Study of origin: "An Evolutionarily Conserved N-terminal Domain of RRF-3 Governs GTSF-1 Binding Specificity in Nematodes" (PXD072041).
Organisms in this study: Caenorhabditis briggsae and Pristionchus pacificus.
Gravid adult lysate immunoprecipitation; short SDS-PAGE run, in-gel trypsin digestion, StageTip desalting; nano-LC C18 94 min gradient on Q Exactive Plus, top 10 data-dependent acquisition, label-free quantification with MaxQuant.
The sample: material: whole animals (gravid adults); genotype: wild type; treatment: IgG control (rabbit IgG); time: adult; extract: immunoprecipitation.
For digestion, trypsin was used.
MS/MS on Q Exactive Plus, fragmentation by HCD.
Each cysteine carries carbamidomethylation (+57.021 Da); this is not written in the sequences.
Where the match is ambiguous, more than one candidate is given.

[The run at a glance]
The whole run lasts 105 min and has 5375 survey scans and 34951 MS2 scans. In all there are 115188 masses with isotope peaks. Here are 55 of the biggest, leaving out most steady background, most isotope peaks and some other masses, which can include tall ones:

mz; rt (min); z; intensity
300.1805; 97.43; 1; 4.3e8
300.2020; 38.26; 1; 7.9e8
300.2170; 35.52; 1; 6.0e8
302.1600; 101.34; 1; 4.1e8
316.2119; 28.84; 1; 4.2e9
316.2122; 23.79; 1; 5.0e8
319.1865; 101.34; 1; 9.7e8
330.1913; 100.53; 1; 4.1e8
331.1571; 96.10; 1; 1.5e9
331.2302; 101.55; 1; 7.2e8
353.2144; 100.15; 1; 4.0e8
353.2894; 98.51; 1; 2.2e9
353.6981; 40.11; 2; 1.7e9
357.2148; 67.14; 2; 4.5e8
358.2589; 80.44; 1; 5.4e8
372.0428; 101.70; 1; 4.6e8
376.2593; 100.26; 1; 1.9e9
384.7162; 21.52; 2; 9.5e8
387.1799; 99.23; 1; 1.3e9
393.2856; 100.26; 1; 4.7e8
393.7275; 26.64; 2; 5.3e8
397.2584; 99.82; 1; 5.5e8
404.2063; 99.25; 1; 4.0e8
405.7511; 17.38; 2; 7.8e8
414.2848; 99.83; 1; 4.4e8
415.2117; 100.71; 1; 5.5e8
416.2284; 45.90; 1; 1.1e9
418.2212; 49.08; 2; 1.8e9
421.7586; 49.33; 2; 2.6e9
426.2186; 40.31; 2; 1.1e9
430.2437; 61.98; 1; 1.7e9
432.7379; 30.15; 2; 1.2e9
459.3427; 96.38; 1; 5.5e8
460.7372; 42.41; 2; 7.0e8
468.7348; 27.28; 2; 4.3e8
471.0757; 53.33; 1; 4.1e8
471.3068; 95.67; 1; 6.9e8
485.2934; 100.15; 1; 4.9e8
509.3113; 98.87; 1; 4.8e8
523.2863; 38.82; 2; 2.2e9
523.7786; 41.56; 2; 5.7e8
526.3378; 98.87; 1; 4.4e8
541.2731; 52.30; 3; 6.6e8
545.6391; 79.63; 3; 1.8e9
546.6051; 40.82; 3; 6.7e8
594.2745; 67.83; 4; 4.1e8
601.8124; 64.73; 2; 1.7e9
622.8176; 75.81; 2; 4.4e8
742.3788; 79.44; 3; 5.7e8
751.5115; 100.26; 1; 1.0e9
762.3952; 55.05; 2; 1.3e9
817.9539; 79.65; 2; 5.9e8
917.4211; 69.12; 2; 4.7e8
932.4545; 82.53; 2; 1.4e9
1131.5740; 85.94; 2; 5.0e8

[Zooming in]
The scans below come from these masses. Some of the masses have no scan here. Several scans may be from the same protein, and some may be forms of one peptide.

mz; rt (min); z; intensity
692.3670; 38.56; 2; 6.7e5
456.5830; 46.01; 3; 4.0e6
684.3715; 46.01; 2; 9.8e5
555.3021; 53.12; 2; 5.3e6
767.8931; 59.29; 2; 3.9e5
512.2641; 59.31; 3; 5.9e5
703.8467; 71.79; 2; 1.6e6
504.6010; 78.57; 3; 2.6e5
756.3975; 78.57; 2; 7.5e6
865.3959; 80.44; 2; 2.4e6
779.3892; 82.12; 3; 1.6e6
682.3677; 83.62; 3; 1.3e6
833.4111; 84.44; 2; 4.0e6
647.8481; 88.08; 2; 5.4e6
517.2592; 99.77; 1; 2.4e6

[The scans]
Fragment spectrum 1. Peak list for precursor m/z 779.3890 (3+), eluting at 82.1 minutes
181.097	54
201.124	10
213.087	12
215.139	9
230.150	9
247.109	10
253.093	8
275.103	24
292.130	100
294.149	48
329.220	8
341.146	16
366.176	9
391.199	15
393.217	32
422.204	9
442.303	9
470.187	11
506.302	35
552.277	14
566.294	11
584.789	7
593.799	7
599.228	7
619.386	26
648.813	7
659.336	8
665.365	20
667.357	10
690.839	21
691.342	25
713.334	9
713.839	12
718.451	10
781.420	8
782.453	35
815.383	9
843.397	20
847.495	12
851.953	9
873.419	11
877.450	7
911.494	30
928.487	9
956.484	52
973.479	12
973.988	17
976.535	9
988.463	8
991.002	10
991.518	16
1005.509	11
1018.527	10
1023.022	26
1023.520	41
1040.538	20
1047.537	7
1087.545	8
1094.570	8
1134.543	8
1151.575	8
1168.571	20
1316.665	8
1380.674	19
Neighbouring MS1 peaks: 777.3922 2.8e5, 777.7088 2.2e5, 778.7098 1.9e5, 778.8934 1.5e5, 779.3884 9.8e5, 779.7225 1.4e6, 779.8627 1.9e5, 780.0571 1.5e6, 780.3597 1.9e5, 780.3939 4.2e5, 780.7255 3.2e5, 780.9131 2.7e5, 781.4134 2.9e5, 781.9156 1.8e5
Proposed sequence: YQVSIHDLPDQEEYLLVM[+15.9949]K [0.99]
Protein: Sodium/potassium-transporting ATPase subunit alpha (WBGene00102400, A0A2A6CRG1, Pristionchus pacificus)
Ion assignments: 201.124 [int. SI]; 213.087 [int. PD]; 230.150 [y2-CH4SO]; 253.093 [int. HD]; 275.103 [b2-NH3]; 292.130 [b2]; 294.149 [y2]; 329.220 [y3-CH4SO]; 341.146 [int. PDQ]; 366.176 [int. IHD]; 391.199 [b3]; 393.217 [y3]; 422.204 [b7(2+)]; 442.303 [y4-CH4SO]; 470.187 [int. PDQE]; 506.302 [y4]; 584.789 [b10(2+)]; 599.228 [int. PDQEE]; 619.386 [y5]; 648.813 [b11(2+)]; 690.839 [y11(2+)]; 691.342 [y11(2+) iso1]; 713.334 [b12(2+)]; 713.839 [b12(2+) iso1]; 718.451 [y6-CH4SO]; 782.453 [y6]; 843.397 [b7]; 847.495 [y7-CH4SO]; 873.419 [y14(2+)]; 911.494 [y7]; 928.487 [a8]; 956.484 [b8]; 973.479 [y16(2+)]; 973.988 [y16(2+) iso1]; 976.535 [y8-CH4SO]; 1023.022 [y17(2+)]; 1023.520 [y8-NH3]; 1040.538 [y8]; 1151.575 [y9-NH3]; 1168.571 [b10]; 1380.674 [y11]

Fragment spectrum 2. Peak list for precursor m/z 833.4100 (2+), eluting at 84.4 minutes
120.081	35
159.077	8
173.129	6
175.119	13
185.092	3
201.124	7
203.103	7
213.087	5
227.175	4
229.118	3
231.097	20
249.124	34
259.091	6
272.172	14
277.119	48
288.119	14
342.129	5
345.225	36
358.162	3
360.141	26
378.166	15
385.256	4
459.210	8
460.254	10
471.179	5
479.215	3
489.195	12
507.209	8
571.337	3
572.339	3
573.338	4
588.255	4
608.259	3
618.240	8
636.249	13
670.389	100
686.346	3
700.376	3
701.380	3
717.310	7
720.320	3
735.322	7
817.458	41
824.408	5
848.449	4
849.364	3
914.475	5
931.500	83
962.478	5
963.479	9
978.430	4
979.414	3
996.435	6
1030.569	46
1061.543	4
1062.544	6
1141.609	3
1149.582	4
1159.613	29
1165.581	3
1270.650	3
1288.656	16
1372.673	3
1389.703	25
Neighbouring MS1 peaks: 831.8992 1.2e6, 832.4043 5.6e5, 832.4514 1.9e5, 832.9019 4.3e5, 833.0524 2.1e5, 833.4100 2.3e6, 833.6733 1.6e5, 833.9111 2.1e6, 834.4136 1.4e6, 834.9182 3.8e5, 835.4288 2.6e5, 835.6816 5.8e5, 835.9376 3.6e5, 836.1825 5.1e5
Proposed sequence: FETEEVNFPIDGLR [0.99]
Protein: Sodium/potassium-transporting ATPase subunit alpha (WBGene00102400, A0A2A6CRG1, Pristionchus pacificus)
Ion assignments: 120.081 [immonium F]; 175.119 [y1]; 201.124 [int. EV-CO]; 203.103 [int. ET-CO]; 213.087 [int. ET-H2O]; 229.118 [int. EV]; 231.097 [int. ET]; 249.124 [a2]; 259.091 [int. EE]; 277.119 [b2]; 342.129 [int. ETE-H2O]; 345.225 [y3]; 358.162 [int. EEV]; 360.141 [int. ETE]; 378.166 [b3]; 459.210 [int. TEEV]; 460.254 [y4]; 479.215 [a4]; 489.195 [b4-H2O]; 507.209 [b4]; 573.338 [y5]; 608.259 [a5]; 618.240 [b5-H2O]; 636.249 [b5]; 670.389 [y6]; 686.346 [y12-H2O(2+)]; 717.310 [b6-H2O]; 735.322 [b6]; 817.458 [y7]; 824.408 [p-H2O(2+)]; 849.364 [b7]; 914.475 [y8-NH3]; 931.500 [y8]; 978.430 [b8-H2O]; 979.414 [b8-NH3]; 996.435 [b8]; 1030.569 [y9]; 1141.609 [y10-H2O]; 1159.613 [y10]; 1270.650 [y11-H2O]; 1288.656 [y11]; 1372.673 [y12-NH3]; 1389.703 [y12]

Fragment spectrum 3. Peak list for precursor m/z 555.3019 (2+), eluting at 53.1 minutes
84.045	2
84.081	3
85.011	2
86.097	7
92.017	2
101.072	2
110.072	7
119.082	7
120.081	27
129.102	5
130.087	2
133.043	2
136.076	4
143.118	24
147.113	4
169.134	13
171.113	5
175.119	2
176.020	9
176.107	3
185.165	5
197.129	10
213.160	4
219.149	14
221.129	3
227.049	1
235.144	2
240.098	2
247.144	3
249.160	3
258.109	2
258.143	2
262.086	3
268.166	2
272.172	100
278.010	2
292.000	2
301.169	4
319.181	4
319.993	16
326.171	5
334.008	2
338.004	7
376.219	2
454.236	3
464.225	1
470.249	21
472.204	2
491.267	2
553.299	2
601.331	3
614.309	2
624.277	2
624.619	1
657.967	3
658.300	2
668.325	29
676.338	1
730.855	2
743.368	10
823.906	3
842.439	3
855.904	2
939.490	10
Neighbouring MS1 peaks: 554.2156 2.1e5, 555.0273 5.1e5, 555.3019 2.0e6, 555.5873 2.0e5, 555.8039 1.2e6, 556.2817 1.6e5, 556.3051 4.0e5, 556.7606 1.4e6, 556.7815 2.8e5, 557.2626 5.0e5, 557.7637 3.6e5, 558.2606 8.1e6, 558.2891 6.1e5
Proposed sequence: GIPVEQVDPR [0.98]
Protein: Sodium/potassium-transporting ATPase subunit alpha (WBGene00102400, A0A2A6CRG1, Pristionchus pacificus)
Ion assignments: 84.045 [immonium E-H2O]; 86.097 [immonium L/I]; 101.072 [immonium Q]; 143.118 [a2]; 169.134 [int. PV-CO]; 171.113 [b2]; 175.119 [y1]; 197.129 [int. PV]; 240.098 [int. EQ-H2O]; 258.109 [int. EQ]; 268.166 [b3]; 272.172 [y2]; 326.171 [int. PVE]; 470.249 [y8(2+)]; 472.204 [int. EQVD]; 553.299 [int. PVEQV]; 668.325 [int. PVEQVD]; 743.368 [y6]; 842.439 [y7]; 939.490 [y8]

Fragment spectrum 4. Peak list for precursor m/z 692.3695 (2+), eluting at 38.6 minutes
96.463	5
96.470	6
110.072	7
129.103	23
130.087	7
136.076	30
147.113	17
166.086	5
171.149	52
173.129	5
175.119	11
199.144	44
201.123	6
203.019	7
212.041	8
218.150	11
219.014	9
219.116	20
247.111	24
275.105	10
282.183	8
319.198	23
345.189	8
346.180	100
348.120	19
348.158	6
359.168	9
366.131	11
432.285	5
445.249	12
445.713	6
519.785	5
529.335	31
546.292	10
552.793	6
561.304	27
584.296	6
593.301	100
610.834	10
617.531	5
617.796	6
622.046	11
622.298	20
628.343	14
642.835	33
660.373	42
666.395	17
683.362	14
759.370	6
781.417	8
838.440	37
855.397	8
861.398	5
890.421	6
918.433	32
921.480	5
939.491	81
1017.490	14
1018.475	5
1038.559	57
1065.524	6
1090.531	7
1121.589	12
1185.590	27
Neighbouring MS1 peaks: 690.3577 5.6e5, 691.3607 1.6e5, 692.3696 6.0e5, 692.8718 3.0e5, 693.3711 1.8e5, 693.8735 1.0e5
Proposed sequence: VVM[+15.9949]VTGDHPITAK [0.99]
Protein: Sodium/potassium-transporting ATPase subunit alpha (WBGene00102400, A0A2A6CRG1, Pristionchus pacificus)
Ion assignments: 110.072 [immonium H]; 129.103 [y1-H2O]; 130.087 [y1-NH3]; 147.113 [y1]; 171.149 [a2]; 199.144 [b2]; 201.123 [y2-NH3]; 218.150 [y2]; 219.116 [int. VM[+15.9949]-CO]; 247.111 [int. VM[+15.9949]]; 282.183 [b3-CH4SO]; 319.198 [y3]; 346.180 [b3]; 348.158 [int. M[+15.9949]VT]; 432.285 [y4]; 445.249 [b4]; 519.785 [y10(2+)]; 529.335 [y5]; 546.292 [b5]; 561.304 [y11-CH4SO(2+)]; 584.296 [y11-H2O(2+)]; 593.301 [y11(2+)]; 610.834 [y12-CH4SO(2+)]; 642.835 [y12(2+)]; 660.373 [p-CH4SO(2+)]; 666.395 [y6]; 683.362 [p-H2O(2+)]; 781.417 [y7]; 838.440 [y8]; 855.397 [b8]; 921.480 [y9-H2O]; 939.491 [y9]; 1038.559 [y10]; 1121.589 [y11-CH4SO]; 1185.590 [y11]

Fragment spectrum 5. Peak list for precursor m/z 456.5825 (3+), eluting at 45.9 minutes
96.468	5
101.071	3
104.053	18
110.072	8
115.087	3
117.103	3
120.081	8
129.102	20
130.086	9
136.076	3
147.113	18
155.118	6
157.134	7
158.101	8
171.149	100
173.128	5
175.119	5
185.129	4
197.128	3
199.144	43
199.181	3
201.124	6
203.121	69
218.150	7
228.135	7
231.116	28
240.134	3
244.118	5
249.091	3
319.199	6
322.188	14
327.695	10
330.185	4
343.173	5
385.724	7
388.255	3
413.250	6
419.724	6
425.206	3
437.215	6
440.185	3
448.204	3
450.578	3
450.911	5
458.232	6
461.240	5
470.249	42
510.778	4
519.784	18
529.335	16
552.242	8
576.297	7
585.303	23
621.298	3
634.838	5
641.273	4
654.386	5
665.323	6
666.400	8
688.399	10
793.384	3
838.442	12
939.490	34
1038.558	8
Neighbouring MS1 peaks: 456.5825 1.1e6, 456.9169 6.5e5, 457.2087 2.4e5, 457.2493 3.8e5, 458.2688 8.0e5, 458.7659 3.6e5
Against scan 4, the neutral mass is about 16.00 Da lighter. Recurring here: that scan's y2, y3, y5, y6, y8, y9, y10 and y10(2+). Moved by the same mass, divided by the ion's charge: that scan's b3 to 330.185, y11(2+) to 585.303, y12(2+) to 634.838.
Proposed sequence: VVMVTGDHPITAK [0.99]
Protein: Sodium/potassium-transporting ATPase subunit alpha (WBGene00102400, A0A2A6CRG1, Pristionchus pacificus)
Ion assignments: 104.053 [immonium M]; 110.072 [immonium H]; 129.102 [y1-H2O]; 130.086 [y1-NH3]; 147.113 [y1]; 171.149 [a2]; 199.144 [b2]; 201.124 [y2-NH3]; 203.121 [int. VM-CO]; 218.150 [y2]; 231.116 [int. VM]; 319.199 [y3]; 330.185 [b3]; 419.724 [y8(2+)]; 450.578 [p-H2O(3+)]; 450.911 [p-NH3(3+)]; 461.240 [y9-H2O(2+)]; 470.249 [y9(2+)]; 510.778 [y10-H2O(2+)]; 519.784 [y10(2+)]; 529.335 [y5]; 576.297 [y11-H2O(2+)]; 585.303 [y11(2+)]; 634.838 [y12(2+)]; 666.400 [y6]; 838.442 [y8]; 939.490 [y9]; 1038.558 [y10]

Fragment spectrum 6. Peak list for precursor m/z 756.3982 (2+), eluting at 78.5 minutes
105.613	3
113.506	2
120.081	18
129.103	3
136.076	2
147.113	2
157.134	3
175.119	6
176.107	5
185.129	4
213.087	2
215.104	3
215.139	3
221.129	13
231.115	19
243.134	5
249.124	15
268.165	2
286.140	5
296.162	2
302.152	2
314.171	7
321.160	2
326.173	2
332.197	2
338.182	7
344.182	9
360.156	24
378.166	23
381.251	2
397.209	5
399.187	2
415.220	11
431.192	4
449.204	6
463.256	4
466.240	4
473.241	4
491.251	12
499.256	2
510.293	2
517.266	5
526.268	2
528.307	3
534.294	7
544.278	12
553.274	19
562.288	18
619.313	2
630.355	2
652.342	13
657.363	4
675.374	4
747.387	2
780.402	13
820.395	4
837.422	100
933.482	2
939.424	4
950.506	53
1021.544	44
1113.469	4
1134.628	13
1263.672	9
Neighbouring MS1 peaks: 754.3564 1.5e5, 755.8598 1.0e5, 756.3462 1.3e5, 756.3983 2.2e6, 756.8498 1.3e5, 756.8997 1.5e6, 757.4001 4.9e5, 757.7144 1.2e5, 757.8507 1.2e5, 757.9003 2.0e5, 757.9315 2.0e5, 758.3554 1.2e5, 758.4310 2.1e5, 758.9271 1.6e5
Proposed sequence: FTELAIGQVSQYR [0.99]
Protein: Sodium/potassium-transporting ATPase subunit alpha (WBGene00102400, A0A2A6CRG1, Pristionchus pacificus)
Ion assignments: 120.081 [immonium F]; 136.076 [immonium Y]; 157.134 [int. LA-CO]; 175.119 [y1]; 185.129 [int. LA]; 215.139 [int. EL-CO]; 221.129 [a2]; 231.115 [b2-H2O]; 243.134 [int. EL]; 249.124 [b2]; 296.162 [int. ELA-H2O]; 314.171 [int. ELA]; 321.160 [y2-NH3]; 326.173 [int. TEL-H2O]; 338.182 [y2]; 344.182 [int. TEL]; 360.156 [b3-H2O]; 378.166 [b3]; 415.220 [int. TELA]; 463.256 [a4]; 466.240 [y3]; 473.241 [b4-H2O]; 491.251 [b4]; 534.294 [a5]; 544.278 [b5-H2O]; 553.274 [y4]; 562.288 [b5]; 652.342 [y5]; 657.363 [b6-H2O]; 675.374 [b6]; 747.387 [p-H2O(2+)]; 780.402 [y6]; 820.395 [y7-NH3]; 837.422 [y7]; 933.482 [y8-NH3]; 950.506 [y8]; 1021.544 [y9]; 1134.628 [y10]; 1263.672 [y11]

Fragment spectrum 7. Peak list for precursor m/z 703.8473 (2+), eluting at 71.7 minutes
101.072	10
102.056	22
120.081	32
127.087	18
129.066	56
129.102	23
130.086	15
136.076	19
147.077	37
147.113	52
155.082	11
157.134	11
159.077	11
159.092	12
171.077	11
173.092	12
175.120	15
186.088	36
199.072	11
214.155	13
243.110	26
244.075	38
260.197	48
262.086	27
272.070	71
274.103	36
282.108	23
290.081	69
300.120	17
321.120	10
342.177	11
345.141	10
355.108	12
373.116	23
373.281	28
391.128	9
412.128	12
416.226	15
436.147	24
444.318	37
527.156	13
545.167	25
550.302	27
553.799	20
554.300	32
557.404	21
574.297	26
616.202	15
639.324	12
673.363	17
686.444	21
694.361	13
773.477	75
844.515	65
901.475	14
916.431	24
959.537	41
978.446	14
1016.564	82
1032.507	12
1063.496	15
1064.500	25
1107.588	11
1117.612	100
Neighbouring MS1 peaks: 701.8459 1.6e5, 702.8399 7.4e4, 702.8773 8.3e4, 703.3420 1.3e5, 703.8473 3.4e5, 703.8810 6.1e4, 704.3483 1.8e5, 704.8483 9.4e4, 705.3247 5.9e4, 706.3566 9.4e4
Proposed sequence: ECTGDASEIALLK [0.99]
Protein: Sodium/potassium-transporting ATPase subunit alpha (WBGene00102400, A0A2A6CRG1, Pristionchus pacificus)
Ion assignments: 102.056 [a1]; 129.102 [y1-H2O]; 130.086 [y1-NH3]; 147.113 [y1]; 159.077 [int. TG]; 260.197 [y2]; 262.086 [a2]; 272.070 [b2-H2O]; 274.103 [int. TGD]; 290.081 [b2]; 345.141 [int. TGDA]; 373.116 [b3-H2O]; 373.281 [y3]; 391.128 [b3]; 444.318 [y4]; 545.167 [b5-H2O]; 550.302 [y11-H2O(2+)]; 557.404 [y5]; 616.202 [b6-H2O]; 639.324 [y12(2+)]; 686.444 [y6]; 773.477 [y7]; 844.515 [y8]; 959.537 [y9]; 1016.564 [y10]; 1117.612 [y11]

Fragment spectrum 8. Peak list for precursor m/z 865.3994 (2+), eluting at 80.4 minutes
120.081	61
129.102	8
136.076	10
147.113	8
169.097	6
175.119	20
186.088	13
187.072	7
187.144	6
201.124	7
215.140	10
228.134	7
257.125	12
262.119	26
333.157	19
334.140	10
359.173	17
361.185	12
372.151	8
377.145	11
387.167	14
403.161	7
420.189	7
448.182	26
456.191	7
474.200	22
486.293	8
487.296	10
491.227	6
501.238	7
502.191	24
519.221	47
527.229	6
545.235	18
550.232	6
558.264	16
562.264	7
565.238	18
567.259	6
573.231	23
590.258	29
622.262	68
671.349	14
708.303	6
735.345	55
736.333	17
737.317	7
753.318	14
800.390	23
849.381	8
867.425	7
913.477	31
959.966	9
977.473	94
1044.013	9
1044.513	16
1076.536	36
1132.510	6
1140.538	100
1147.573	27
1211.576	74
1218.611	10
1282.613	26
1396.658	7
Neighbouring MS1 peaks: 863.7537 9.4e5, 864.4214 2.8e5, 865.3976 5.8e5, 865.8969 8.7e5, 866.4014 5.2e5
Proposed sequence: ADFNAAYLELGGM[+15.9949]GER [0.99]
Protein: Sodium/potassium-transporting ATPase subunit alpha (WBGene00102400, A0A2A6CRG1, Pristionchus pacificus)
Ion assignments: 120.081 [immonium F]; 136.076 [immonium Y]; 175.119 [y1]; 186.088 [int. NA]; 187.072 [b2]; 228.134 [int. LGG]; 257.125 [int. NAA]; 262.119 [int. FN]; 333.157 [int. FNA]; 334.140 [b3]; 361.185 [y3]; 377.145 [int. DFN]; 420.189 [a4]; 448.182 [b4]; 491.227 [a5]; 502.191 [b5-NH3]; 519.221 [b5]; 558.264 [y6-CH4SO]; 562.264 [y10-NH3(2+)]; 565.238 [y5]; 573.231 [b6-NH3]; 590.258 [b6]; 622.262 [y6]; 671.349 [y7-CH4SO]; 735.345 [y7]; 753.318 [b7]; 800.390 [y8-CH4SO]; 849.381 [b8-NH3]; 913.477 [y9-CH4SO]; 977.473 [y9]; 1076.536 [y10-CH4SO]; 1140.538 [y10]; 1147.573 [y11-CH4SO]; 1211.576 [y11]; 1218.611 [y12-CH4SO]; 1282.613 [y12]; 1396.658 [y13]

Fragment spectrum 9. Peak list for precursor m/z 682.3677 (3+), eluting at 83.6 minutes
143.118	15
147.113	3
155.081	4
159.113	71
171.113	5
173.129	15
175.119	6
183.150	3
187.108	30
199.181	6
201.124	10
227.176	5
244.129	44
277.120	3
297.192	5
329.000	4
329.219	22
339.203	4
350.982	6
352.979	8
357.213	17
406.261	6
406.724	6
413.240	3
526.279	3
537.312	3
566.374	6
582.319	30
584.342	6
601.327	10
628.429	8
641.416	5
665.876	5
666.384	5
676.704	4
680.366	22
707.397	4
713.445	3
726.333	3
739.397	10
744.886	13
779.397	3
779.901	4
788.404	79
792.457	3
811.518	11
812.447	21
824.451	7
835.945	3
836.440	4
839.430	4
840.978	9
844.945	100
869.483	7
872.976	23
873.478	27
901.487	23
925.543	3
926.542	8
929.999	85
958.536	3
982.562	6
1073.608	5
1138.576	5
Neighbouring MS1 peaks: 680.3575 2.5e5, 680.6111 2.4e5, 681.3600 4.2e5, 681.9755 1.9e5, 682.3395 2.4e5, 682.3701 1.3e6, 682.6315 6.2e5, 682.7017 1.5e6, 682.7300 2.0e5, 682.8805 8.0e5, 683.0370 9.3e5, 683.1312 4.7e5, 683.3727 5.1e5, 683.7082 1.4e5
Proposed sequence: SVGIISEGTETVEDIAIRR [0.99]
Protein: Sodium/potassium-transporting ATPase subunit alpha (WBGene00102400, A0A2A6CRG1, Pristionchus pacificus)
Ion assignments: 143.118 [int. GI-CO]; 159.113 [a2]; 171.113 [int. GI]; 173.129 [int. IS-CO]; 175.119 [y1]; 187.108 [b2]; 199.181 [int. II-CO]; 201.124 [int. IS]; 227.176 [int. II]; 244.129 [b3]; 329.219 [a4]; 339.203 [b4-H2O]; 357.213 [b4]; 413.240 [int. DIAI]; 601.327 [y10(2+)]; 628.429 [y5]; 680.366 [y12(2+)]; 744.886 [y13(2+)]; 779.397 [y14-H2O(2+)]; 779.901 [y14-H2O(2+) iso1]; 788.404 [y14(2+)]; 835.945 [y15-H2O(2+)]; 836.440 [y15-NH3(2+)]; 844.945 [y15(2+)]; 901.487 [y16(2+)]; 929.999 [y17(2+)]

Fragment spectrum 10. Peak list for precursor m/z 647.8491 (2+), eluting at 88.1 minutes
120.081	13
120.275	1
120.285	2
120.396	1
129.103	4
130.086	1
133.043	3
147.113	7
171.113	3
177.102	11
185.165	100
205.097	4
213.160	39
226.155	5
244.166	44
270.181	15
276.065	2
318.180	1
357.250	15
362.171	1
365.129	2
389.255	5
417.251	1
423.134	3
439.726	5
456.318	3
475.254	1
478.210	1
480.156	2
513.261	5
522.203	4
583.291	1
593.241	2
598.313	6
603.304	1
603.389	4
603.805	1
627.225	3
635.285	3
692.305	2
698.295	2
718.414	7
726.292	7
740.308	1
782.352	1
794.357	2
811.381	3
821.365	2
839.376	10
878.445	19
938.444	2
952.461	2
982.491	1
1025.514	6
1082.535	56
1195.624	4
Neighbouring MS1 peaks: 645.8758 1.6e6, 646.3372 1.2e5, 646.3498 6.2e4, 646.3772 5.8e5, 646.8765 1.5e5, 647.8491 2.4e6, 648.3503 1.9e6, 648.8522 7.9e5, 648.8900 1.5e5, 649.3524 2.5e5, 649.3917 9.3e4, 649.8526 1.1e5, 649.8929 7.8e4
Proposed sequence: VLGFCDFVLPK [0.99]
Protein: Sodium/potassium-transporting ATPase subunit alpha (WBGene00102400, A0A2A6CRG1, Pristionchus pacificus)
Ion assignments: 120.081 [immonium F]; 129.103 [y1-H2O]; 130.086 [y1-NH3]; 133.043 [immonium C(cam)]; 147.113 [y1]; 171.113 [int. LG]; 177.102 [int. GF-CO]; 185.165 [a2]; 205.097 [int. GF]; 213.160 [b2]; 226.155 [y2-H2O]; 244.166 [y2]; 270.181 [b3]; 276.065 [int. CD]; 318.180 [int. LGF]; 357.250 [y3]; 362.171 [int. DFV]; 365.129 [int. GFC]; 389.255 [a4]; 417.251 [b4]; 423.134 [int. FCD]; 439.726 [y7(2+)]; 456.318 [y4]; 475.254 [int. DFVL]; 478.210 [int. LGFC]; 480.156 [int. GFCD]; 513.261 [y8(2+)]; 522.203 [int. CDFV]; 598.313 [y10(2+)]; 603.389 [y5]; 692.305 [b6]; 718.414 [y6]; 811.381 [a7]; 821.365 [b7-H2O]; 839.376 [b7]; 878.445 [y7]; 938.444 [b8]; 1025.514 [y8]; 1082.535 [y9]; 1195.624 [y10]

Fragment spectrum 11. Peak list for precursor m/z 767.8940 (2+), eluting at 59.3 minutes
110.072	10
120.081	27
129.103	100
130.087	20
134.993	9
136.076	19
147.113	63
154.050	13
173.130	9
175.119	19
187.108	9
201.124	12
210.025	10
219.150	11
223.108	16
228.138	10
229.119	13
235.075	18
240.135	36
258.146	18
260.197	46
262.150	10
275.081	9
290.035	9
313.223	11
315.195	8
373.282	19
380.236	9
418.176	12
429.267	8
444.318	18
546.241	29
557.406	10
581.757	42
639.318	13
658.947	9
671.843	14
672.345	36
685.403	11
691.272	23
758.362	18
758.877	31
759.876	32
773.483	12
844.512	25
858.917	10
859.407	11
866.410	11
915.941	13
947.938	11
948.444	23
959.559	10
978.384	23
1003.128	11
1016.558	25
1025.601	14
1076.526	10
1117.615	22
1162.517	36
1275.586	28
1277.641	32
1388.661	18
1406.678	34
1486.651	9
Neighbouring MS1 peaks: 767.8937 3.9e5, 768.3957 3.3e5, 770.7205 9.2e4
Compared with scan 7, the neutral mass is about 128.09 Da heavier. The peaks in common include that scan's y4, y5, y7, y8, y9, y10, y11 and y12(2+). Shifted by that mass: scan 7's b2 to 418.176 (b3 here).
Proposed sequence: KECTGDASEIALLK [0.99]
Protein: Sodium/potassium-transporting ATPase subunit alpha (WBGene00102400, A0A2A6CRG1, Pristionchus pacificus)
Ion assignments: 129.103 [y1-H2O]; 130.087 [y1-NH3]; 147.113 [y1]; 240.135 [b2-H2O]; 258.146 [b2]; 260.197 [y2]; 373.282 [y3]; 418.176 [b3]; 444.318 [y4]; 546.241 [b10(2+)]; 557.406 [y5]; 581.757 [b11(2+)]; 639.318 [y12(2+)]; 691.272 [b6]; 758.877 [p-H2O(2+)]; 773.483 [y7]; 844.512 [y8]; 959.559 [y9]; 978.384 [b9]; 1016.558 [y10]; 1117.615 [y11]; 1162.517 [b11]; 1275.586 [b12]; 1277.641 [y12]; 1388.661 [b13]; 1406.678 [y13]

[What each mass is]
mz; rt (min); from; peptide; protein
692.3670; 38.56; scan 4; VVM[+15.9949]VTGDHPITAK; Sodium/potassium-transporting ATPase subunit alpha (A0A2A6CRG1)
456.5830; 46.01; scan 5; VVMVTGDHPITAK; Sodium/potassium-transporting ATPase subunit alpha (A0A2A6CRG1)
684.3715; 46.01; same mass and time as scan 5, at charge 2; VVMVTGDHPITAK; Sodium/potassium-transporting ATPase subunit alpha (A0A2A6CRG1)
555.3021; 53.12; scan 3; GIPVEQVDPR; Sodium/potassium-transporting ATPase subunit alpha (A0A2A6CRG1)
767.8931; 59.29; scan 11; KECTGDASEIALLK; Sodium/potassium-transporting ATPase subunit alpha (A0A2A6CRG1)
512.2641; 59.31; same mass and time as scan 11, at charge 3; KECTGDASEIALLK; Sodium/potassium-transporting ATPase subunit alpha (A0A2A6CRG1)
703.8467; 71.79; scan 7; ECTGDASEIALLK; Sodium/potassium-transporting ATPase subunit alpha (A0A2A6CRG1)
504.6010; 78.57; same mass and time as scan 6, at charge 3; FTELAIGQVSQYR; Sodium/potassium-transporting ATPase subunit alpha (A0A2A6CRG1)
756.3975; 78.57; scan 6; FTELAIGQVSQYR; Sodium/potassium-transporting ATPase subunit alpha (A0A2A6CRG1)
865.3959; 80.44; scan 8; ADFNAAYLELGGM[+15.9949]GER; Sodium/potassium-transporting ATPase subunit alpha (A0A2A6CRG1)
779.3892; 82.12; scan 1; YQVSIHDLPDQEEYLLVM[+15.9949]K; Sodium/potassium-transporting ATPase subunit alpha (A0A2A6CRG1)
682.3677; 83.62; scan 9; SVGIISEGTETVEDIAIRR; Sodium/potassium-transporting ATPase subunit alpha (A0A2A6CRG1)
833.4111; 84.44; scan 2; FETEEVNFPIDGLR; Sodium/potassium-transporting ATPase subunit alpha (A0A2A6CRG1)
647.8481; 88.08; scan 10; VLGFCDFVLPK; Sodium/potassium-transporting ATPase subunit alpha (A0A2A6CRG1)
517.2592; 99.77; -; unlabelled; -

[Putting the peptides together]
- Scans 1, 2, 3, 4, 5, 6, 7, 8, 9, 10 and 11: 10 peptides of Sodium/potassium-transporting ATPase subunit alpha (WBGene00102400, A0A2A6CRG1, Pristionchus pacificus). These scans cover residues 439-465, 482-500, 528-554, 563-576, 605-617 and 622-650 of its 1015 residues.